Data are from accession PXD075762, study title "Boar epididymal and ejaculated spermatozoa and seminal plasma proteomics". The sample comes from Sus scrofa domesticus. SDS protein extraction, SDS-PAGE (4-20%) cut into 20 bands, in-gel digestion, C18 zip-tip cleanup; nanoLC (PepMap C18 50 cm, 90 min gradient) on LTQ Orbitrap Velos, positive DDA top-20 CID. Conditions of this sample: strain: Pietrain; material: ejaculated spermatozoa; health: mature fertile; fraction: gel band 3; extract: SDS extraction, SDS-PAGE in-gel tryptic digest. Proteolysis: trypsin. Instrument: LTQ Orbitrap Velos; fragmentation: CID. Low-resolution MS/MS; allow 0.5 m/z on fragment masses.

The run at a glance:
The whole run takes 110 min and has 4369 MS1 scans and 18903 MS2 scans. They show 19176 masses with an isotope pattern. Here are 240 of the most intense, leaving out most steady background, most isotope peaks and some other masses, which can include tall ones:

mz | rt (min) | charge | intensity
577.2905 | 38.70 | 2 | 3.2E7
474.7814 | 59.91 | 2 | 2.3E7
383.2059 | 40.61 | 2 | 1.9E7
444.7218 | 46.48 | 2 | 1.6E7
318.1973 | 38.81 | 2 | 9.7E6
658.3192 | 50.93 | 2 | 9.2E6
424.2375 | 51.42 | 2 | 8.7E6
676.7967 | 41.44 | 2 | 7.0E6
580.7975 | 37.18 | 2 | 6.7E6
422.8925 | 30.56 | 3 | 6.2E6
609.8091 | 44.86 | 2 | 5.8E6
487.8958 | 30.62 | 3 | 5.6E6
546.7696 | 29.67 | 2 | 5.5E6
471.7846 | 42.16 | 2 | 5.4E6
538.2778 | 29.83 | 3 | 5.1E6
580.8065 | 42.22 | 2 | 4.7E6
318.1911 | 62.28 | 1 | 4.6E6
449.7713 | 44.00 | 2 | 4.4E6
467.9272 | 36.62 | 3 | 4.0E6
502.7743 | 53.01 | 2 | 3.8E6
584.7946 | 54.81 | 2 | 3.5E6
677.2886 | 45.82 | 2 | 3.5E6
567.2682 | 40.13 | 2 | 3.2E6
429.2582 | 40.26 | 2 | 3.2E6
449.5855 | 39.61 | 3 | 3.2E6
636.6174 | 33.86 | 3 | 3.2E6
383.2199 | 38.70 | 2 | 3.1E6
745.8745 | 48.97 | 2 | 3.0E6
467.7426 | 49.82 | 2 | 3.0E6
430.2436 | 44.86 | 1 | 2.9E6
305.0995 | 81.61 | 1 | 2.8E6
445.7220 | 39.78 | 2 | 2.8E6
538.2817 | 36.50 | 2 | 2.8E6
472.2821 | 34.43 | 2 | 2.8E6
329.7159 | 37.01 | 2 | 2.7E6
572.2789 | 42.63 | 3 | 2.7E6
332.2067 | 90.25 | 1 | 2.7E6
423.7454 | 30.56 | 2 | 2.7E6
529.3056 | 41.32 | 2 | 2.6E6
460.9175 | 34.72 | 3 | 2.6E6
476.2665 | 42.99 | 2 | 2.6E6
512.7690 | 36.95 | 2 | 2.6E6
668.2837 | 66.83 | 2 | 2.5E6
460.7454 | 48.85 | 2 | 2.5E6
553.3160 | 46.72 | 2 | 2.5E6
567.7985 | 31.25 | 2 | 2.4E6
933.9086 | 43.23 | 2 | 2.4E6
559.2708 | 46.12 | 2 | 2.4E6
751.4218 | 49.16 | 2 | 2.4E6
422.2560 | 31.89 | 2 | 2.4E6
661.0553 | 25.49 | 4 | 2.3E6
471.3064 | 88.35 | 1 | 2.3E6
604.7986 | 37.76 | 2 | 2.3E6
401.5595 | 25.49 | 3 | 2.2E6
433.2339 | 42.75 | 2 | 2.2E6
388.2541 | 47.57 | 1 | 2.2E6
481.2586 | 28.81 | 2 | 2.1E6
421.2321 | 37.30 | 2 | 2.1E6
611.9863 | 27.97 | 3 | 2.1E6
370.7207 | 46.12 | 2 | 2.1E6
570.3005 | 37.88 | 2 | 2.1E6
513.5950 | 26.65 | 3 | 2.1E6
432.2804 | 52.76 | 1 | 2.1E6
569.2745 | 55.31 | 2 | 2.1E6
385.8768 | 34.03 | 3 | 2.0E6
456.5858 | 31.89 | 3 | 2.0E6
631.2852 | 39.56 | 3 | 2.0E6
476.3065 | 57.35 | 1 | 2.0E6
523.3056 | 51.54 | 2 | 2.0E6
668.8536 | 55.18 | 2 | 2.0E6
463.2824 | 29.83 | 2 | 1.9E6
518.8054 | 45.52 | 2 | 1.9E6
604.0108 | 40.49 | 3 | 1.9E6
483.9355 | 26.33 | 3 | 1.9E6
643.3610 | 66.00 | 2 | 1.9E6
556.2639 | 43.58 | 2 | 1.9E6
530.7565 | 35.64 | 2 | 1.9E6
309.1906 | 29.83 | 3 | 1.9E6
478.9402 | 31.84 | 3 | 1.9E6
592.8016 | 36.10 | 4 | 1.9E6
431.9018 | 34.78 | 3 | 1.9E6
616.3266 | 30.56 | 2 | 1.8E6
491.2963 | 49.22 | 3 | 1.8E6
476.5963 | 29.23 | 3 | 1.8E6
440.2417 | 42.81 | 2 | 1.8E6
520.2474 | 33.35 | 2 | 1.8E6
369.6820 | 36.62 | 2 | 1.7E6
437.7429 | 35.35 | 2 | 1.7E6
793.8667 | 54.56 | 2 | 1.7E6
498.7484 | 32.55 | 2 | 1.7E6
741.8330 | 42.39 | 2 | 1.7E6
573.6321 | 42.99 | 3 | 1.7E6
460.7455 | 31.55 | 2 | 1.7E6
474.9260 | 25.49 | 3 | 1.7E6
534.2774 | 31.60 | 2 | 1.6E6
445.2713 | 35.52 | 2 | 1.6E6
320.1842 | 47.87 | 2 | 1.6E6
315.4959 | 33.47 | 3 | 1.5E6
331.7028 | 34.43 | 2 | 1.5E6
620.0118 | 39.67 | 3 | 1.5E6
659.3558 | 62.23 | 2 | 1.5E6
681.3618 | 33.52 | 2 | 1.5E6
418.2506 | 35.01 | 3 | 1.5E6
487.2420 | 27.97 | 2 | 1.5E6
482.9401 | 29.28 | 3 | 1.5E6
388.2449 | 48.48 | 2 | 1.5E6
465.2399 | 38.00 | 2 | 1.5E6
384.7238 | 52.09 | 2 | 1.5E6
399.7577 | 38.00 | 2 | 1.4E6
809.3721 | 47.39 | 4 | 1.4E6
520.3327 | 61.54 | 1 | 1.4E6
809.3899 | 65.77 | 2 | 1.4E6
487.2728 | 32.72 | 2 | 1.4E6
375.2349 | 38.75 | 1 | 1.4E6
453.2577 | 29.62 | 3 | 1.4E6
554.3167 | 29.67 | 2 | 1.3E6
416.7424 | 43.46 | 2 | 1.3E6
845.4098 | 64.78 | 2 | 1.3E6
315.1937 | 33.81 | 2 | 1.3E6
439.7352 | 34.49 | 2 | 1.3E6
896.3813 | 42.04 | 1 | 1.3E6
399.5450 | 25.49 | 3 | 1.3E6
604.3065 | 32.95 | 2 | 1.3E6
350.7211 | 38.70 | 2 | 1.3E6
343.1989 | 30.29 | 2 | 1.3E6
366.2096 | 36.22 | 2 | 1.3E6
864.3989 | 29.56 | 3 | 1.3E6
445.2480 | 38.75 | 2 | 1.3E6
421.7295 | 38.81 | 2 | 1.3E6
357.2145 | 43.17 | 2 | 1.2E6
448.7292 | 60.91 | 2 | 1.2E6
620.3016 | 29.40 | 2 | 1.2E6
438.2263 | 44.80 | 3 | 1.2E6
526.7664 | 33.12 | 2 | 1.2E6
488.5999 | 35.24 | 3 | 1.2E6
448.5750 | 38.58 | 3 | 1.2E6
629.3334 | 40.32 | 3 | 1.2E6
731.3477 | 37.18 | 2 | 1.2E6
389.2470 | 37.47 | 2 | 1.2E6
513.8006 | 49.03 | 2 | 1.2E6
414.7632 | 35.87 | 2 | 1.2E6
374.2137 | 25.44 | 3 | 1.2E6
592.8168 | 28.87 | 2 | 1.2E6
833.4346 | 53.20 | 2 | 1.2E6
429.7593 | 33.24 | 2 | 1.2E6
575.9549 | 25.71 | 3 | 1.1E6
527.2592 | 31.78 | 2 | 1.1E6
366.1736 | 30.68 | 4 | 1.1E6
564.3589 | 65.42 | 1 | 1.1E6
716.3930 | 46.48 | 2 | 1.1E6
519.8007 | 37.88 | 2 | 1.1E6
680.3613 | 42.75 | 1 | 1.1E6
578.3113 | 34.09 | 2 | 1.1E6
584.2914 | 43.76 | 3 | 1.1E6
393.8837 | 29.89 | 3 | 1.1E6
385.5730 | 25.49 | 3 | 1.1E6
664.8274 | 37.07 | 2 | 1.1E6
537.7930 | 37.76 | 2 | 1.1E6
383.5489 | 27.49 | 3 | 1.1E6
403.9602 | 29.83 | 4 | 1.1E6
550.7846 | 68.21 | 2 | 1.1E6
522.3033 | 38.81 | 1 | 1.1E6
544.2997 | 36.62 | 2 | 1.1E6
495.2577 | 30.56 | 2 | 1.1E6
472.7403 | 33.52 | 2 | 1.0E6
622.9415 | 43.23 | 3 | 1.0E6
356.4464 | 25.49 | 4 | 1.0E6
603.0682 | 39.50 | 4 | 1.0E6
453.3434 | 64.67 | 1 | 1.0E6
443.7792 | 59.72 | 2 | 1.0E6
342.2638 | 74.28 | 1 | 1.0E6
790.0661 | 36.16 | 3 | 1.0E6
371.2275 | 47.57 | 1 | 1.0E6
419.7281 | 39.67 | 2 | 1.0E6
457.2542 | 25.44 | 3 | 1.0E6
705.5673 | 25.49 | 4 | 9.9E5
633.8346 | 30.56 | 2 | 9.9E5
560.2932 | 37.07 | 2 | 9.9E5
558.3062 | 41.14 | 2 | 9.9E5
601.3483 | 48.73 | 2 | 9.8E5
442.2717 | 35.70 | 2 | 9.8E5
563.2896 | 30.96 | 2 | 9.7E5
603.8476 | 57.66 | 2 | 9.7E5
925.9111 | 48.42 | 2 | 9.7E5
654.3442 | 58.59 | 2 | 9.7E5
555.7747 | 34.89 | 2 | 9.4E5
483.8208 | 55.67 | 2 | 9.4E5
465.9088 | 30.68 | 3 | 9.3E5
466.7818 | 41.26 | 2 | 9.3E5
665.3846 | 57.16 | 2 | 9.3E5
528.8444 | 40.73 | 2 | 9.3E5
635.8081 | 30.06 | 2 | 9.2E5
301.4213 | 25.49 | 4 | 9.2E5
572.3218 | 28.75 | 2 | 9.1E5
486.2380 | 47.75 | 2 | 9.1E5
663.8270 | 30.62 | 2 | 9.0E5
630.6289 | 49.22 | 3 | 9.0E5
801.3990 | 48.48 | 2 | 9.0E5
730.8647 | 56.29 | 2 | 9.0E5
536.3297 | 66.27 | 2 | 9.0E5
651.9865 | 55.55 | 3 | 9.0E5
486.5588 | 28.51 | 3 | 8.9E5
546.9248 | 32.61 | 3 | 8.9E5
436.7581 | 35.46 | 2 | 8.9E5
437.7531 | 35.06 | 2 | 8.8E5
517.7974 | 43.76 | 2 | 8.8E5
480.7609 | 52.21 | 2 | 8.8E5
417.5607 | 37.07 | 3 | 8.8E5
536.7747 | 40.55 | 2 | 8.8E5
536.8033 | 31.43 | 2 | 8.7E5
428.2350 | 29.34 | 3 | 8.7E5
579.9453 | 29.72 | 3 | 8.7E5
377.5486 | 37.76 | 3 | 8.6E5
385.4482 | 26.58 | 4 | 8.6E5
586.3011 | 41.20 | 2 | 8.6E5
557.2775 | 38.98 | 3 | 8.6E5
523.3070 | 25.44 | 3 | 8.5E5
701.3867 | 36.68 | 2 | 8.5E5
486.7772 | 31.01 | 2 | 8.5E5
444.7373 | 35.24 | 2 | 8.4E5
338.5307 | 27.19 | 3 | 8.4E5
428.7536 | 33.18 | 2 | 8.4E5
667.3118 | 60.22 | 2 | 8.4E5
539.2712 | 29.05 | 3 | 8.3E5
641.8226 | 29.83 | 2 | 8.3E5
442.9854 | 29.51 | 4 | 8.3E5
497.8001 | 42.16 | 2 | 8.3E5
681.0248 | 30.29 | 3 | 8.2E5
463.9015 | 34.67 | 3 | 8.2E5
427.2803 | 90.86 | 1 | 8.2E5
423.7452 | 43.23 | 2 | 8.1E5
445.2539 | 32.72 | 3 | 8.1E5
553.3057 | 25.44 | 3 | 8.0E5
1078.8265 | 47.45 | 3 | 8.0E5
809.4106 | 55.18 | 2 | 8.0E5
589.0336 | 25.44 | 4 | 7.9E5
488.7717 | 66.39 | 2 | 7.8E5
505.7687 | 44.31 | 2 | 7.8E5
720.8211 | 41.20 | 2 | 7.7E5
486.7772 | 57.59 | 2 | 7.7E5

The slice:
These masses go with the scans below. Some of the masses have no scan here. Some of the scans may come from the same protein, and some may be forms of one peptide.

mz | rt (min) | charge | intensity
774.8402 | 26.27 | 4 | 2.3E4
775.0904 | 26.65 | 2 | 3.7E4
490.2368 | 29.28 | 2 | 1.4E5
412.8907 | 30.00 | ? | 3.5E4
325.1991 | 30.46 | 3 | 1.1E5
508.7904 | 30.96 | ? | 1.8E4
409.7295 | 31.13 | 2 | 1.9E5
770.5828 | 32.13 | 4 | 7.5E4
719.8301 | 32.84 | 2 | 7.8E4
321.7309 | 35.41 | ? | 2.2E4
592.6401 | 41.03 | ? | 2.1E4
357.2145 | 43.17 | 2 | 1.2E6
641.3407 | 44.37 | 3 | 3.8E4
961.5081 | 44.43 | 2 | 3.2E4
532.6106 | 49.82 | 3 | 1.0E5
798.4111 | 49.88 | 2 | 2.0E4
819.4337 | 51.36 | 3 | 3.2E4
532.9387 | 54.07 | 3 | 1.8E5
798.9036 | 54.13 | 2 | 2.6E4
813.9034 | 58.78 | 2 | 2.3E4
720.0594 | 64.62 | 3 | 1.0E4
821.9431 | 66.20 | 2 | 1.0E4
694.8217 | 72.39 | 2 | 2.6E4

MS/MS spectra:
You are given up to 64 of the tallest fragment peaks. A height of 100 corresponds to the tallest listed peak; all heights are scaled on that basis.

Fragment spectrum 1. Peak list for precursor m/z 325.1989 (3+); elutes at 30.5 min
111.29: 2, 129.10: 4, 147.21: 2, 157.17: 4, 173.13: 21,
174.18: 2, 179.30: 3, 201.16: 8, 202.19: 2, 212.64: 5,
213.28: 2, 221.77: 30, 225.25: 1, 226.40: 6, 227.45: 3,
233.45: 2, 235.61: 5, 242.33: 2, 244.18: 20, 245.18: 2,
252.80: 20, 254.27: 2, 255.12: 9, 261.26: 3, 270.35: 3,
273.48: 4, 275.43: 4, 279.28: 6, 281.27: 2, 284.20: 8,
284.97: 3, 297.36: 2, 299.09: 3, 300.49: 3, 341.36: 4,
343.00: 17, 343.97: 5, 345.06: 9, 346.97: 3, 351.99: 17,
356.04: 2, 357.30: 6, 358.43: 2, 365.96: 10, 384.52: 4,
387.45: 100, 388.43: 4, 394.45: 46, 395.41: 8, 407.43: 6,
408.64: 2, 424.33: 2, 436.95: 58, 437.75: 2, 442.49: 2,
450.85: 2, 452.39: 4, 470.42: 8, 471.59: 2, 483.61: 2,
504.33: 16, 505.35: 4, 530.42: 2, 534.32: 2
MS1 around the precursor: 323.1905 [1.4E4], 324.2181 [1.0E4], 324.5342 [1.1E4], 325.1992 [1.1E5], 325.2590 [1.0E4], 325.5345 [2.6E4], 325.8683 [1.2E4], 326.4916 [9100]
Ion assignments: 173.13 a2 | 201.16 b2 | 244.18 y2 | 252.80 y4(2+) | 284.20 b5(2+) | 357.30 b3 | 365.96 b6(2+) | 387.45 y6(2+) | 436.95 y7(2+) | 470.42 b4 | 471.59 b4 M+1 | 504.33 y4 | 505.35 y4 M+1
Peptide candidates:
* TVRIPYPK 0.99

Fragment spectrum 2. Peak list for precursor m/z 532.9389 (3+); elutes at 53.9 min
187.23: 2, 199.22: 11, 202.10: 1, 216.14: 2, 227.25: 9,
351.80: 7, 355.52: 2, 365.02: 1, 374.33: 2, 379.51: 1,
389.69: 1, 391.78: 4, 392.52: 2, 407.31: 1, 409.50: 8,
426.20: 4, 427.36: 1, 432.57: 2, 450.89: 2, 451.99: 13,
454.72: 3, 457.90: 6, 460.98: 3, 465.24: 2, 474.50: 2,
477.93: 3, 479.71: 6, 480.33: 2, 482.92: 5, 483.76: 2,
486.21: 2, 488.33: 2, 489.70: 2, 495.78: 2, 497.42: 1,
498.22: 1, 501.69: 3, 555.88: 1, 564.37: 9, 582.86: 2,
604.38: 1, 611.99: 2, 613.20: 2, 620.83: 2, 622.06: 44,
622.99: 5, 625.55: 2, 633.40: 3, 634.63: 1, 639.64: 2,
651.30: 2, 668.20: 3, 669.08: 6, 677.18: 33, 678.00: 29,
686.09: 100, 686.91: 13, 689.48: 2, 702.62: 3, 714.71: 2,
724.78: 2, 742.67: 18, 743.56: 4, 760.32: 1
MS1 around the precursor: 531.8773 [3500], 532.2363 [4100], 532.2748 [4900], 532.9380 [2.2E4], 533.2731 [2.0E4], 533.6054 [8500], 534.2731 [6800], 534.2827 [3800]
Ion assignments: 199.22 a2 | 227.25 b2 | 351.80 y6(2+) | 409.50 y7(2+) | 482.92 y8(2+) | 564.37 y9(2+) | 622.06 y10(2+) | 633.40 b5 | 669.08 b11(2+) | 686.09 y11(2+) | 702.62 y6 | 742.67 y12(2+)
Peptide candidates:
* LLQDYFN[+0.9840]GRDLNK 0.95

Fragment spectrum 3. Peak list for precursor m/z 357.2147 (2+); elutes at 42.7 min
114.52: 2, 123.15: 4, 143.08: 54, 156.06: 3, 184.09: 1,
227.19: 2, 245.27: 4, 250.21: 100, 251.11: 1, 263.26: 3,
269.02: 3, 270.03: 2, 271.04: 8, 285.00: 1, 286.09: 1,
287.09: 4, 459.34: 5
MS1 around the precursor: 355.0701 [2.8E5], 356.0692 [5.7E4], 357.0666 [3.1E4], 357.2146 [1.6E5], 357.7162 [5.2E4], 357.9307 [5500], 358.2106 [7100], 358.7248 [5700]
Ion assignments: -
Peptide candidates: no confident match

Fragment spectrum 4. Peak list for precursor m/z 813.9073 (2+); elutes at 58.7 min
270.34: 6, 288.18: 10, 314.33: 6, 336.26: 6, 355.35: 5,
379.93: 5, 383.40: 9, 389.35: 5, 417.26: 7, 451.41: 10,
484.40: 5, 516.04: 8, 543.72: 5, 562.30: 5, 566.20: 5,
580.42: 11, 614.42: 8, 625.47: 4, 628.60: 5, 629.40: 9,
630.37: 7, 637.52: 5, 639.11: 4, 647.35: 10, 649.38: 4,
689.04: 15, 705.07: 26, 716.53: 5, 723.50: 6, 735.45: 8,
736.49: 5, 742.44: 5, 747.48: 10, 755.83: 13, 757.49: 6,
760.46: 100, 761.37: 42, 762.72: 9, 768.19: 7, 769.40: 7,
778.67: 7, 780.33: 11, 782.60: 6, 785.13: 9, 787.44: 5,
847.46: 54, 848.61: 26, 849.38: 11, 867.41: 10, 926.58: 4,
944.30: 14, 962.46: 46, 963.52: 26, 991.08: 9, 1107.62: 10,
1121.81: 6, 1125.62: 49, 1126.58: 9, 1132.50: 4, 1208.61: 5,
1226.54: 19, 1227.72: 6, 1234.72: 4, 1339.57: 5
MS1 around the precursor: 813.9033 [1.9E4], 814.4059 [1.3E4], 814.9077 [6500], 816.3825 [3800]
Ion assignments: 288.18 b3 or y2 | 451.41 y3 | 484.40 b5-18 | 566.20 y4 | 647.35 b6-18 | 705.07 y12-18(2+) | 742.44 y6-18 | 757.49 y13(2+) | 760.46 y6 | 761.37 y6 M+1 | 780.33 b7 | 847.46 y7 | 848.61 y7 M+1 | 867.41 b8 | 962.46 y8 | 963.52 y8 M+1 | 1107.62 y9-18 | 1125.62 y9 | 1126.58 y9 M+1 | 1208.61 y10-18 | 1226.54 y10 | 1227.72 y10 M+1
Peptide candidates:
* LSSLTYDSPPDYLR 0.99

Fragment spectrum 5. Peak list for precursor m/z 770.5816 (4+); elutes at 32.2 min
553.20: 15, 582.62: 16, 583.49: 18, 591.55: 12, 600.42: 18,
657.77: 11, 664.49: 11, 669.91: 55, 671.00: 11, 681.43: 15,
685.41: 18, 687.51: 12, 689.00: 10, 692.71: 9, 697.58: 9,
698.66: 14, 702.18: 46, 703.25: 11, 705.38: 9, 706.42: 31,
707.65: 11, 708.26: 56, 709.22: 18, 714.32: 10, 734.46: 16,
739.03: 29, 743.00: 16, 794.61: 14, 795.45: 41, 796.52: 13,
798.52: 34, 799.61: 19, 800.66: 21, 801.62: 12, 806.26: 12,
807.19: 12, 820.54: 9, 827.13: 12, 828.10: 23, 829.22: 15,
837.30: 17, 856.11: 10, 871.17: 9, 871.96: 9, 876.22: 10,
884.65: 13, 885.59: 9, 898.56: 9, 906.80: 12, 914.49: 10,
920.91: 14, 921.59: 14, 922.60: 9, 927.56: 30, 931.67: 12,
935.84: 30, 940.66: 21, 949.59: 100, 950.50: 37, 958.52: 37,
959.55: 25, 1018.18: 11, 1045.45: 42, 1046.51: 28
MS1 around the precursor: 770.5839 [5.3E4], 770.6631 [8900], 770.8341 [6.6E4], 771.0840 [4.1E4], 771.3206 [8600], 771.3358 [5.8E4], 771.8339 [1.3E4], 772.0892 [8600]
Ion assignments: -
Peptide candidates: no confident match

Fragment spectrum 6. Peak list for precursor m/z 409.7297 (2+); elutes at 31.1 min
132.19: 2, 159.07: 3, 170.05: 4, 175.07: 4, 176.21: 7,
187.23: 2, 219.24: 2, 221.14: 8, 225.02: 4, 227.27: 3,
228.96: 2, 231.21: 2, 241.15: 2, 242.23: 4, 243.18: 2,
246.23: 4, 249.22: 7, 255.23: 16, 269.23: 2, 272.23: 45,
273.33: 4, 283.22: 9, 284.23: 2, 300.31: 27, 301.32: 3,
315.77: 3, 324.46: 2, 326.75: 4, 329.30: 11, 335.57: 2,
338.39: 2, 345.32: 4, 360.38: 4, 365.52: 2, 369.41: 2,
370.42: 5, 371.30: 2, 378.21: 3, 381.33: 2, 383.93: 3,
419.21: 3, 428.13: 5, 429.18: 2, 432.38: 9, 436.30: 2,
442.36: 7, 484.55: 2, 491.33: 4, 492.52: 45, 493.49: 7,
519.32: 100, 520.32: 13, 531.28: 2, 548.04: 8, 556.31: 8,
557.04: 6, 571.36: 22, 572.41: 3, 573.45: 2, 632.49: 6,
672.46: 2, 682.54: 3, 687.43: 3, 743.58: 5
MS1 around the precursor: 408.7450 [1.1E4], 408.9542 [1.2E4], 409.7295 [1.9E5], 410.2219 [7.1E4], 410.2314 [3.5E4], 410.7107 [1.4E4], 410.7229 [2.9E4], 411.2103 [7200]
Ion assignments: 246.23 y2 | 272.23 a2 | 283.22 b2-17 | 300.31 b2 | 345.32 y3 | 432.38 y4 | 519.32 y5 | 520.32 y5 M+1 | 632.49 y6
Peptide candidates:
* WISSVAR 0.99

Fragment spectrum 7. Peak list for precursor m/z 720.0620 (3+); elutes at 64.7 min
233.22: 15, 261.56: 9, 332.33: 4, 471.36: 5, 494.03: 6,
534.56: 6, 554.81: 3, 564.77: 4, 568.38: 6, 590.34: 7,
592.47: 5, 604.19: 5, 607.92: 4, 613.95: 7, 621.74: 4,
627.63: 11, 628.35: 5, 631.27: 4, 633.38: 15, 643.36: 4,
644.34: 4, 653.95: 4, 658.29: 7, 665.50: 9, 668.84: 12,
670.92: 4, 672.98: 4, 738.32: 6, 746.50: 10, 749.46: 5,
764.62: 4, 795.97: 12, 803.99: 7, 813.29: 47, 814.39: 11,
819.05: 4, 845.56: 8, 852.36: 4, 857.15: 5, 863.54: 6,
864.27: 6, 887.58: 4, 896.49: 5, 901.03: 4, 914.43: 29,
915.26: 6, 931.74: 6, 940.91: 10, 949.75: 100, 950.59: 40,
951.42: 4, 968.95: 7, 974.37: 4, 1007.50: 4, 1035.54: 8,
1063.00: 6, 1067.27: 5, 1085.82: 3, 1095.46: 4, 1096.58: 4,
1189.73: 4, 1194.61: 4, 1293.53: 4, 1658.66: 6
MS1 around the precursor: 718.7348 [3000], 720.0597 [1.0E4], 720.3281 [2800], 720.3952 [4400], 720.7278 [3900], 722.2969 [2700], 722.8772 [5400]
Ion assignments: -
Peptide candidates: none found

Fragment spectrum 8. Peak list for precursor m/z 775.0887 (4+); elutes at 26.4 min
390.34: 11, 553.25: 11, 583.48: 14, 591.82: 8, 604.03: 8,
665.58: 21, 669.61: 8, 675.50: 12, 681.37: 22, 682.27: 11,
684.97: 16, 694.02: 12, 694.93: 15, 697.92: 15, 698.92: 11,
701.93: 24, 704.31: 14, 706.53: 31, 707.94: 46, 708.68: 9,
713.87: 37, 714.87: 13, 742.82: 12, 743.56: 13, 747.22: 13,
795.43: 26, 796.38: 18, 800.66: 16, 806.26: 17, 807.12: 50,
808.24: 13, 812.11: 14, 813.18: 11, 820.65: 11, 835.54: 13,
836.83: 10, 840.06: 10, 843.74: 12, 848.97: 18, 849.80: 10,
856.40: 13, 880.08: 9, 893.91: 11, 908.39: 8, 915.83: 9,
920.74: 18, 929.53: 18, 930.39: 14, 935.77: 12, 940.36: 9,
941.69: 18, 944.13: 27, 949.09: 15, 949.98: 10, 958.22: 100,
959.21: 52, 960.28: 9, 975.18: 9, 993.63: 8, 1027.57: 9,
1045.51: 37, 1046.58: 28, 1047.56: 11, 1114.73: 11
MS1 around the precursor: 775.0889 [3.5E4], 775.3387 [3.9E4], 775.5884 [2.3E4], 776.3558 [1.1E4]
Ion assignments: 390.34 y3 | 553.25 y4 | 681.37 y5 | 682.27 y5 M+1 | 694.02 b12(2+) | 713.87 y20(3+) or b20(3+) | 743.56 y13(2+) | 807.12 b14(2+) | 835.54 b15(2+) | 856.40 y15(2+) | 929.53 b17(2+) | 941.69 y17(2+) or y25(3+) | 958.22 b18(2+)
Peptide candidates:
* C[+57.0215]DNC[+57.0215]RRPGAELGPEGSTGHSYN[+0.9840]QYSQR 0.55
* C[+57.0215]DNC[+57.0215]RRPGAELGPEGSTGHSYNQ[+0.9840]YSQR 0.20
* C[+57.0215]DNC[+57.0215]RRPGAELGPEGSTGHSYNQYSQR at M+1 0.10
* something unlisted 0.15

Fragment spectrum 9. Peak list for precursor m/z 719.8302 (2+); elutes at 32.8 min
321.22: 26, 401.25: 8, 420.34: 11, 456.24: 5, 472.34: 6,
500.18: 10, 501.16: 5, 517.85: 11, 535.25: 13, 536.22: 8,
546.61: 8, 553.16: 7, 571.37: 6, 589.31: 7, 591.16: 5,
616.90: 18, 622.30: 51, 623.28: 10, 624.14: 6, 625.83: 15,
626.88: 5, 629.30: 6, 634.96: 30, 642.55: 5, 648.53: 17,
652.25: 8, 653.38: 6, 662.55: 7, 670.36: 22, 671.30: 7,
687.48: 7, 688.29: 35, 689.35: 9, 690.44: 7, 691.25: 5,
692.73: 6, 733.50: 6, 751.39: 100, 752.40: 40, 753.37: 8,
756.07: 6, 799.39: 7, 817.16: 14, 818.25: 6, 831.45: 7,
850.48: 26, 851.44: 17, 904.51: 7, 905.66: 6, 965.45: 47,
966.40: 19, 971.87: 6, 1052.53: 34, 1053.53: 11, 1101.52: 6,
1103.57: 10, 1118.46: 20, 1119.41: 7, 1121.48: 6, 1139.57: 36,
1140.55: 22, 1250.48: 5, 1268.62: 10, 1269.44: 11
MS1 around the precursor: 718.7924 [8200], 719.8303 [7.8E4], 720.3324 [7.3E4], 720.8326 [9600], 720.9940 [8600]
Ion assignments: 321.22 y3 | 420.34 y4 | 456.24 b5-18 | 517.85 y10-18(2+) | 535.25 y5 | 571.37 b6-18 | 589.31 b6 | 622.30 y6 | 623.28 y6 M+1 | 625.83 y12-18(2+) | 634.96 y12(2+) | 670.36 b7-18 | 671.30 b7-18 M+1 | 688.29 b7 | 689.35 b7 M+1 | 733.50 y7-18 | 751.39 y7 | 752.40 y7 M+1 | 799.39 b8-18 | 850.48 y8 | 851.44 y8 M+1 | 904.51 b9 | 965.45 y9 | 966.40 y9 M+1 | 1052.53 y10 | 1053.53 y10 M+1 | 1101.52 b11-17 | 1118.46 b11 | 1119.41 b11 M+1 | 1121.48 y11-18 | 1139.57 y11 | 1140.55 y11 M+1 | 1250.48 y12-18 | 1268.62 y12
Peptide candidates:
* GIESSDVESDVSSK 0.99

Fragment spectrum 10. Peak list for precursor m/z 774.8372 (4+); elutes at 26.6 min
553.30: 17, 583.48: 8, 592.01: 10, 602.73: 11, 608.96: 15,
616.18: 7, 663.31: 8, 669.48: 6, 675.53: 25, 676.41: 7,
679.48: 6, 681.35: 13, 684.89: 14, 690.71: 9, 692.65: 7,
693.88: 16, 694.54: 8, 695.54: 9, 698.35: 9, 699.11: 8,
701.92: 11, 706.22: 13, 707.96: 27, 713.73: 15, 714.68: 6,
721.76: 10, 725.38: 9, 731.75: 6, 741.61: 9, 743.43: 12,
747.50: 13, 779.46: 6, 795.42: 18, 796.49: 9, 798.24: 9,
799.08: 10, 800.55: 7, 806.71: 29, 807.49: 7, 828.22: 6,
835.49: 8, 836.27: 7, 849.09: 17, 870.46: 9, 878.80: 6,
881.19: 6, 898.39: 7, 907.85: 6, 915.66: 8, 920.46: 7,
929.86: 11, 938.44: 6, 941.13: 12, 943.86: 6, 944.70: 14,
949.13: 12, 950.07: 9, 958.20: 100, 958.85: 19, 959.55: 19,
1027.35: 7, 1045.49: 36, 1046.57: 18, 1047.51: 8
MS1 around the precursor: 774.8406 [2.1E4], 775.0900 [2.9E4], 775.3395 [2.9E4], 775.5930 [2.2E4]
Ion assignments: 553.30 y4 | 608.96 b10(2+) | 663.31 y5-18 | 681.35 y5 | 693.88 b12(2+) | 706.22 b5 | 795.42 y6 | 796.49 y6 M+1 | 835.49 b15(2+) | 941.13 y17(2+) or y25(3+) | 958.20 b18(2+) | 1045.49 y8 | 1046.57 y8 M+1
Peptide candidates:
* C[+57.0215]DNC[+57.0215]RRPGAELGPEGSTGHSYNQYSQR 0.99

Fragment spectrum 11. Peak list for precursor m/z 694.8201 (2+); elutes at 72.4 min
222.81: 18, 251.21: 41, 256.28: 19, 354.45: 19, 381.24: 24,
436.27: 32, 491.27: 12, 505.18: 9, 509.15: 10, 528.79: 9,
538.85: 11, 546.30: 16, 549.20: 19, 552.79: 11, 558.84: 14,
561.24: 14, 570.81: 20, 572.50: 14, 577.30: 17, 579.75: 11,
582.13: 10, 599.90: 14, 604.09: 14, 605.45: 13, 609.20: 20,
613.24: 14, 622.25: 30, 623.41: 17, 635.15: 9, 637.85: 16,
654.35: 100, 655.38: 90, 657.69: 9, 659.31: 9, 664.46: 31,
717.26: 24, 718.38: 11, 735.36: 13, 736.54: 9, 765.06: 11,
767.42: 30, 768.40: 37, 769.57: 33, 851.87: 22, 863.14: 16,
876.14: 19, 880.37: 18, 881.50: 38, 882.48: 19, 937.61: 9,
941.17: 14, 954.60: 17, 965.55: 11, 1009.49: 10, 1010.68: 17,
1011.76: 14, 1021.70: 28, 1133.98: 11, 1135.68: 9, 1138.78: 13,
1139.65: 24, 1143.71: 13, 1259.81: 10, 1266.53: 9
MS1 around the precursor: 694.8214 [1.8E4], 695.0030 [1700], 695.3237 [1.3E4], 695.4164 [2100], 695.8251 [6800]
Ion assignments: -
Peptide candidates: no peptide assigned

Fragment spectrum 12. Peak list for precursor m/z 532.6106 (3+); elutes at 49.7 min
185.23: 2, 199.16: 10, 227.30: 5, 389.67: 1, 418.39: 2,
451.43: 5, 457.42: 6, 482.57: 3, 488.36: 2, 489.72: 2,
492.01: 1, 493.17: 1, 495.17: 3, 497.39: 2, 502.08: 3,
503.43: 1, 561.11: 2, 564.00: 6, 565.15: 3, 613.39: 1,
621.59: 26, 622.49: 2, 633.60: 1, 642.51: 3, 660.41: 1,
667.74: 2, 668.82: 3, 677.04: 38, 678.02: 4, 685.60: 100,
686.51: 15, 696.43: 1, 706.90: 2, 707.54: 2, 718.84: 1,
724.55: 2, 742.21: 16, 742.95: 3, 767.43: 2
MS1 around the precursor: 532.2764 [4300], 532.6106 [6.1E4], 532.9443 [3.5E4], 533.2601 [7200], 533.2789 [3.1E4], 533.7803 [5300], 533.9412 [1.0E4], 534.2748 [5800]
Against scan 2, this peptide measures about 0.98 Da lighter. Recurring here: scan 2's b2, y8(2+), y9(2+), y10(2+), y11(2+) and y12(2+).
Ion assignments: 199.16 a2 | 227.30 b2 | 457.42 y11(3+) | 482.57 y8(2+) | 495.17 y12(3+) | 564.00 y9(2+) | 621.59 y10(2+) | 685.60 y11(2+) | 742.21 y12(2+)
Peptide candidates:
* LLQDYFNGRDLNK 0.99

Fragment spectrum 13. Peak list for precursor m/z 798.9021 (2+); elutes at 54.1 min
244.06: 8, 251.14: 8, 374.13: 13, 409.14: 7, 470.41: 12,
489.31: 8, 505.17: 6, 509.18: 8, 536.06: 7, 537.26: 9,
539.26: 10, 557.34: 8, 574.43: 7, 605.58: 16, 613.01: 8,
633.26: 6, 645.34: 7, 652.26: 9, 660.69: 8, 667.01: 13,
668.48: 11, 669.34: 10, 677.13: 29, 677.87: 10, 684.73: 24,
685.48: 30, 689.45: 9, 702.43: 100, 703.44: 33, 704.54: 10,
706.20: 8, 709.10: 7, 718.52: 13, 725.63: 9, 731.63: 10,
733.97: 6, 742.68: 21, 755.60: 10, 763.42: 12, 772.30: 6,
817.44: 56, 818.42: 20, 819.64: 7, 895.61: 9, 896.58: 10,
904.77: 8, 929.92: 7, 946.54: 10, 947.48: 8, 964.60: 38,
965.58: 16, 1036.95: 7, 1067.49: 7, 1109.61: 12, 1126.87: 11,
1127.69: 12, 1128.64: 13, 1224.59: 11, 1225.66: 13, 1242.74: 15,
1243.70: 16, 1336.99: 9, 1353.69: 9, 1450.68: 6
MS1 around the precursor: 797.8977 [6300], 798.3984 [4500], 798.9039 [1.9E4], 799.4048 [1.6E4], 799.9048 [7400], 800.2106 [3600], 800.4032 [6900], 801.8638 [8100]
The same neutral mass as scan 2, in a different charge state and at about the same time. The peaks in common include scan 2's b5, y6 and y12(2+).
Ion assignments: 374.13 y3 | 470.41 b4 | 489.31 y4 | 605.58 a5 | 633.26 b5 | 645.34 y5 | 685.48 y6-17 | 702.43 y6 | 703.44 y6 M+1 | 742.68 y12(2+) | 763.42 b6-17 | 817.44 y7 | 818.42 y7 M+1 | 895.61 b7 | 946.54 y8-18 | 964.60 y8 | 965.58 y8 M+1 | 1109.61 y9-18 | 1127.69 y9 | 1224.59 y10-18 | 1225.66 y10-17 | 1242.74 y10 | 1336.99 b11 | 1353.69 y11-17 | 1450.68 b12
Peptide candidates:
* LLQDYFN[+0.9840]GRDLNK 0.99

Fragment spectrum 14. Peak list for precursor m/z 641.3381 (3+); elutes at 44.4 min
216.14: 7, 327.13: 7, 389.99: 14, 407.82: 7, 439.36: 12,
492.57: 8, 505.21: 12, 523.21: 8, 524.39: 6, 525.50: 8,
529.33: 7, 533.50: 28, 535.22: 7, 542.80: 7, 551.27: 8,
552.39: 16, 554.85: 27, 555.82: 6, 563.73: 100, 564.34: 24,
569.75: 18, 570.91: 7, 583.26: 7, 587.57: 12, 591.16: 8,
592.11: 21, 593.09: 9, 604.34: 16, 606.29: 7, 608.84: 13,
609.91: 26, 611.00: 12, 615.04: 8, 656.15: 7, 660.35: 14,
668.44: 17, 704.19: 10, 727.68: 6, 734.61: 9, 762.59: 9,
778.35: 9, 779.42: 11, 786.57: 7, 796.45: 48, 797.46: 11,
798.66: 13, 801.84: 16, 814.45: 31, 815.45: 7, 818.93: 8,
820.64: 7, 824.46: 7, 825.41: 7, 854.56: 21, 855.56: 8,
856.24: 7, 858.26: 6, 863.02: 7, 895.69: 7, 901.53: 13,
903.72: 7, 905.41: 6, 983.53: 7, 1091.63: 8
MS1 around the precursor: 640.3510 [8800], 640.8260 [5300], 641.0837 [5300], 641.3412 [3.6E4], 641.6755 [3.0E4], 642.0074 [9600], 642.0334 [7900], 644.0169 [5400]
Ion assignments: 407.82 y7(2+) | 505.21 y4 | 551.27 b5-18 | 552.39 b5-17 | 554.85 b10(2+) or y10-18(2+) | 563.73 y10(2+) | 604.34 y5 | 660.35 b12(2+) | 668.44 b6 | 778.35 b7-18 | 779.42 b7-17 | 796.45 b7 | 814.45 y7 | 815.45 y7 M+1 | 901.53 y8
Peptide candidates:
* QAQQIVQPQSPLVDSQR 0.99

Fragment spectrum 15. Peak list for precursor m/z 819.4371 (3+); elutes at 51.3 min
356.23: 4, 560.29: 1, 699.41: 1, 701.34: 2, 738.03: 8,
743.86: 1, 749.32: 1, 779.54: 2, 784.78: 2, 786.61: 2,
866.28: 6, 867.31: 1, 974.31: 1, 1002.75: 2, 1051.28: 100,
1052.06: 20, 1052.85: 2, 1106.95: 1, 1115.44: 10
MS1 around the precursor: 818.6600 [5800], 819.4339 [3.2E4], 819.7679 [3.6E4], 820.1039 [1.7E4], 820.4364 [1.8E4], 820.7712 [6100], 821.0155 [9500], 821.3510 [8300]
Ion assignments: 356.23 b3 | 701.34 y20(3+) | 738.03 y21-18(3+) | 784.78 y15(2+) | 786.61 y7 | 866.28 y16(2+) | 1002.75 y19(2+) | 1051.28 y20(2+) | 1115.44 y21(2+)
Peptide candidates:
* NLQPGSEYAVTLVAVKGNQQSPR 0.90

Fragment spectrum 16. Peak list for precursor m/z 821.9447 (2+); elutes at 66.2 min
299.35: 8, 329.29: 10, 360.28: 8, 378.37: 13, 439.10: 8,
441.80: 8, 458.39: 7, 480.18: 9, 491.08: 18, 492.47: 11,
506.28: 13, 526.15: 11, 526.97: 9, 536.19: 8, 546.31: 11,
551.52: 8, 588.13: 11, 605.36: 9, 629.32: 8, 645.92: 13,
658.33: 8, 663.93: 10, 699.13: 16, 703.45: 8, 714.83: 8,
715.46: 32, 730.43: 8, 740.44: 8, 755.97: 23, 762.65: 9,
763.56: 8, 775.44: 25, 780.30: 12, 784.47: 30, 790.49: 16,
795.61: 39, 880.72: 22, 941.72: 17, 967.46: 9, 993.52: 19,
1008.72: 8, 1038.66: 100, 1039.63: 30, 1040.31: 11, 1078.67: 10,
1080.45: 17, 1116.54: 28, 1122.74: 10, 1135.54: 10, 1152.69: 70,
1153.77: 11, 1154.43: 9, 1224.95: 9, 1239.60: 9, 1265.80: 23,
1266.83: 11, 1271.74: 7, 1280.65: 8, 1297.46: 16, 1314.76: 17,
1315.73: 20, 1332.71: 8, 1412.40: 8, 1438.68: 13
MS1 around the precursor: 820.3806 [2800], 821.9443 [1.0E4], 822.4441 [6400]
Ion assignments: 329.29 y3 | 360.28 b3-18 | 378.37 b3 | 458.39 y4 | 605.36 b5 | 714.83 y12(2+) | 715.46 y6 | 941.72 y8 | 1038.66 y9 | 1039.63 y9 M+1 | 1152.69 y10 | 1153.77 y10 M+1 | 1265.80 y11 | 1266.83 y11 M+1 | 1314.76 b11
Peptide candidates:
* TIYLNPLLQEEPGR 0.99

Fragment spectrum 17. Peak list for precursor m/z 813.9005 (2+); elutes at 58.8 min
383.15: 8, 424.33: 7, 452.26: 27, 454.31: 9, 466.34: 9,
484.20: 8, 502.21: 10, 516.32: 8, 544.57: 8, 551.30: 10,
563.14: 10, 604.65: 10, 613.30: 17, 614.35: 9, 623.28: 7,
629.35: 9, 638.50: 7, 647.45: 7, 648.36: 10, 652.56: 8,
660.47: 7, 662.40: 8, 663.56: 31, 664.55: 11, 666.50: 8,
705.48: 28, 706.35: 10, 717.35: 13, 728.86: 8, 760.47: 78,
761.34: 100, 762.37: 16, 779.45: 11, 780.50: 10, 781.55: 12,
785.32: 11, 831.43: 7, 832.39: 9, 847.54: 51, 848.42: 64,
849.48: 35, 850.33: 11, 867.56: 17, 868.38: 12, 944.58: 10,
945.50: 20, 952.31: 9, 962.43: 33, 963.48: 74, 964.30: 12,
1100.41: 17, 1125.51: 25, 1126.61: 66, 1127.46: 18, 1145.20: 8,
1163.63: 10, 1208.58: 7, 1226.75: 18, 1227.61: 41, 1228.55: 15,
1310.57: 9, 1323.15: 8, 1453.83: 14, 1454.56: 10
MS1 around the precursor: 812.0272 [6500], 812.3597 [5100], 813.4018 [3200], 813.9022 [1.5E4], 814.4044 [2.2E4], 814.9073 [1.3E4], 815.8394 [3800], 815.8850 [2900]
Same precursor as scan 4 and at about the same time. Recurring here: that scan's b8, y6, y7, y8, y9 and y10.
Ion assignments: 383.15 b4-18 | 424.33 y7(2+) | 484.20 b5-18 | 502.21 b5 | 647.45 b6-18 | 663.56 y5 | 664.55 y5 M+1 | 760.47 y6 | 847.54 y7 | 867.56 b8 | 868.38 b8 M+1 | 944.58 y8-18 | 945.50 y8-17 | 962.43 y8 | 1125.51 y9 | 1208.58 y10-18 | 1226.75 y10
Peptide candidates:
* LSSLTYDSPPDYLR 0.90

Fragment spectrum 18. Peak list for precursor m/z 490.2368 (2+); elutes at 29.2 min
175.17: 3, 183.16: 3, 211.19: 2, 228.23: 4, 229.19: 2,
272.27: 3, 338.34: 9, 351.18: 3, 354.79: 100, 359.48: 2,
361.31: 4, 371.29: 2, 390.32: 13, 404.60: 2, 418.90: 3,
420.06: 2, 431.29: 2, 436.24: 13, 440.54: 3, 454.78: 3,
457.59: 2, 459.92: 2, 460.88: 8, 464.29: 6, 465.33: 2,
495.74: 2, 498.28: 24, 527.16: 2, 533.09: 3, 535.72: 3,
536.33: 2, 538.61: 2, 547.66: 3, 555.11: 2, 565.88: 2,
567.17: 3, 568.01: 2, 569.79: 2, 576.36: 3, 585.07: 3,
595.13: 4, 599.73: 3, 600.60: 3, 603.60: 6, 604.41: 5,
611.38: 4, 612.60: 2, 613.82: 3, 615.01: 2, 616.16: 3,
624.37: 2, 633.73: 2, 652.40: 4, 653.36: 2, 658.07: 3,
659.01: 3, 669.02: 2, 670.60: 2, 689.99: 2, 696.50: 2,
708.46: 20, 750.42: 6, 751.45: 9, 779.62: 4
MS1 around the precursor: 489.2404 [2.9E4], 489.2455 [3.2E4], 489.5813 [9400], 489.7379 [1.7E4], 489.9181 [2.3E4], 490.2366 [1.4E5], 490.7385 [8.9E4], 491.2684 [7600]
Ion assignments: 175.17 y1 | 183.16 b2-18 | 272.27 b3 | 338.34 y2 | 351.18 b4-18 | 354.79 y5(2+) | 390.32 y6(2+) | 464.29 b5-18 | 465.33 b5-18 M+1 | 498.28 y3 | 611.38 y4 | 624.37 b6-18 | 708.46 y5
Peptide candidates:
* EAAPIC[+57.0215]YR 0.99

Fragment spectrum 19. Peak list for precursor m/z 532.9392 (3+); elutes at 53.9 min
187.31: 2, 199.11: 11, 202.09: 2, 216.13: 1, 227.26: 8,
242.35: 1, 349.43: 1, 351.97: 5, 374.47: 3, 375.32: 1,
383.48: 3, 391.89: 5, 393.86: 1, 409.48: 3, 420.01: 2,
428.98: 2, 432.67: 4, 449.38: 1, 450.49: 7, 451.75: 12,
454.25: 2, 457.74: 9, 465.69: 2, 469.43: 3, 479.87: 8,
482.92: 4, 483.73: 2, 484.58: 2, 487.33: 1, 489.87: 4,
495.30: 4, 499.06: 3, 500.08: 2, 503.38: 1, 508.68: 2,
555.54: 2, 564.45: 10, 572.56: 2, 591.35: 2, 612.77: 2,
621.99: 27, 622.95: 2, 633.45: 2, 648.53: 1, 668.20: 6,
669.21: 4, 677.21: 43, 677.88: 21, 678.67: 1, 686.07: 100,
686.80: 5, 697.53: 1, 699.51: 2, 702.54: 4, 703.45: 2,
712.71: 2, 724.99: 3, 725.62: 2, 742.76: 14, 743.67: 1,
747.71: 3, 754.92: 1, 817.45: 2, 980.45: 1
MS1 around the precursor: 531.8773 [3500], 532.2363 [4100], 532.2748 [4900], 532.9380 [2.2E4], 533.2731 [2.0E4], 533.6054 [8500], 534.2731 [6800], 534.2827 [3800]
Same precursor as scan 2 and at about the same time. A modification may sit on another residue here, which would move the fragments between the two sites. The peaks in common include scan 2's b2, b5, y8(2+), y9(2+), y10(2+), y11(2+) and y12(2+).
Ion assignments: 199.11 a2 | 227.26 b2 | 451.75 y11-18(3+) | 457.74 y11(3+) | 482.92 y8(2+) | 564.45 y9(2+) | 621.99 y10(2+) | 633.45 b5 | 677.21 y11-18(2+) or y11-17(2+) | 686.07 y11(2+) | 742.76 y12(2+)
Peptide candidates:
* LLQDYFNGRDLN[+0.9840]K 0.55
* LLQDYFN[+0.9840]GRDLNK 0.45

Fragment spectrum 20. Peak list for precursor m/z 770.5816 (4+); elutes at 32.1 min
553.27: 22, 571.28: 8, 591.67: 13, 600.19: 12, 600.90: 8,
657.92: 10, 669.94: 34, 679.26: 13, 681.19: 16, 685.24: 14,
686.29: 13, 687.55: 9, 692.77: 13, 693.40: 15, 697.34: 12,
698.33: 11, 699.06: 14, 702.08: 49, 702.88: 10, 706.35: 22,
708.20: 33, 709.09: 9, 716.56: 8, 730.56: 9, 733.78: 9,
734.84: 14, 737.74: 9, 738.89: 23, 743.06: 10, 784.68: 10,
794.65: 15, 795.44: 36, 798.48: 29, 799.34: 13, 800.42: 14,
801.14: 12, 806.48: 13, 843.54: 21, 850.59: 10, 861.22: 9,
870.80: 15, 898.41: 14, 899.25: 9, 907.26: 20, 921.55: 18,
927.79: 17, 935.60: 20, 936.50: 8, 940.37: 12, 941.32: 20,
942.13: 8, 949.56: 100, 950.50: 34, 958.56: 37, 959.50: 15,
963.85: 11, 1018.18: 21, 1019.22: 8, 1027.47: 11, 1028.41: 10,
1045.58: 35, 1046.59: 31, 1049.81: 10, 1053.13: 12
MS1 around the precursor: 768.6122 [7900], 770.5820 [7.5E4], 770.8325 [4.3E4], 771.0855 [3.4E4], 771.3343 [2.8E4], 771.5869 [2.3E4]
Ion assignments: 553.27 y4 | 708.20 b20(3+) | 743.06 y13(2+) | 795.44 y6 | 798.48 b14(2+) or y14-18(2+) | 949.56 b18(2+) | 958.56 y7 | 959.50 y7 M+1 | 1018.18 b19(2+) | 1045.58 y8
Peptide candidates:
* C[+39.9949]DNC[+57.0215]RRPGAELGPEGSTGHSYNQYSQR 0.35
* something unlisted 0.65

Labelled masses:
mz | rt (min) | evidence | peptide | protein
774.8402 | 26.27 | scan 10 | C[+57.0215]DNC[+57.0215]RRPGAELGPEGSTGHSYNQYSQR | FN1
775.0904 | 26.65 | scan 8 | C[+57.0215]DNC[+57.0215]RRPGAELGPEGSTGHSYN[+0.9840]QYSQR (modification uncertain) | FN1
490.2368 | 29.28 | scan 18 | EAAPIC[+57.0215]YR | Disintegrin and metalloproteinase domain-containing protein 20-like (A0A8D0UCH4)
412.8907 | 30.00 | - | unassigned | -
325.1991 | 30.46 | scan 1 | TVRIPYPK | DPP4
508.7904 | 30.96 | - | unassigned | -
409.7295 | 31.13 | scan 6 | WISSVAR | DPP4
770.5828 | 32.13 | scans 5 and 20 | C[+39.9949]DNC[+57.0215]RRPGAELGPEGSTGHSYNQYSQR (only a guess) | FN1, if the peptide is right
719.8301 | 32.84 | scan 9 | GIESSDVESDVSSK | Cylicin N-terminal domain-containing protein (A0A8D2C4V7)
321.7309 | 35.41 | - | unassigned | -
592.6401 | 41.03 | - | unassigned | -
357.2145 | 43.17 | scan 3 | unassigned | -
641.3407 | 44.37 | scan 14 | QAQQIVQPQSPLVDSQR | FN1
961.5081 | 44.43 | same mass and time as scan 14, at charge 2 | QAQQIVQPQSPLVDSQR | FN1
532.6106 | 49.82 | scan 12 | LLQDYFNGRDLNK | HSPA1L
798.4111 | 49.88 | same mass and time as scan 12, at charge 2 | LLQDYFNGRDLNK | HSPA1L
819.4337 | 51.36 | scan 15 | NLQPGSEYAVTLVAVKGNQQSPR | FN1
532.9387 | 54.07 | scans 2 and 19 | LLQDYFN[+0.9840]GRDLNK | HSPA1L
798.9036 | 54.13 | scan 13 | LLQDYFN[+0.9840]GRDLNK | HSPA1L
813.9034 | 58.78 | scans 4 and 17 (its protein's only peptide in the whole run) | LSSLTYDSPPDYLR | SH3D21 (rests on one peptide)
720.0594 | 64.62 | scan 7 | unassigned | -
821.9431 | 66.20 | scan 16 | TIYLNPLLQEEPGR | CTSF
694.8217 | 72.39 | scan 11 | unassigned | -

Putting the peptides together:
- Scans 1 and 6: 2 peptides of Dipeptidyl peptidase 4 (DPP4, P22411). These scans cover residues 251-258 and 337-343 of its 766 residues.
- Scans 8, 10, 14 and 15: 3 peptides of Fibronectin (FN1, A0A8D1VDG8). These scans cover residues 32-48, 1056-1078 and 2422-2448 of its 2478 residues. Scan 20 may belong here too.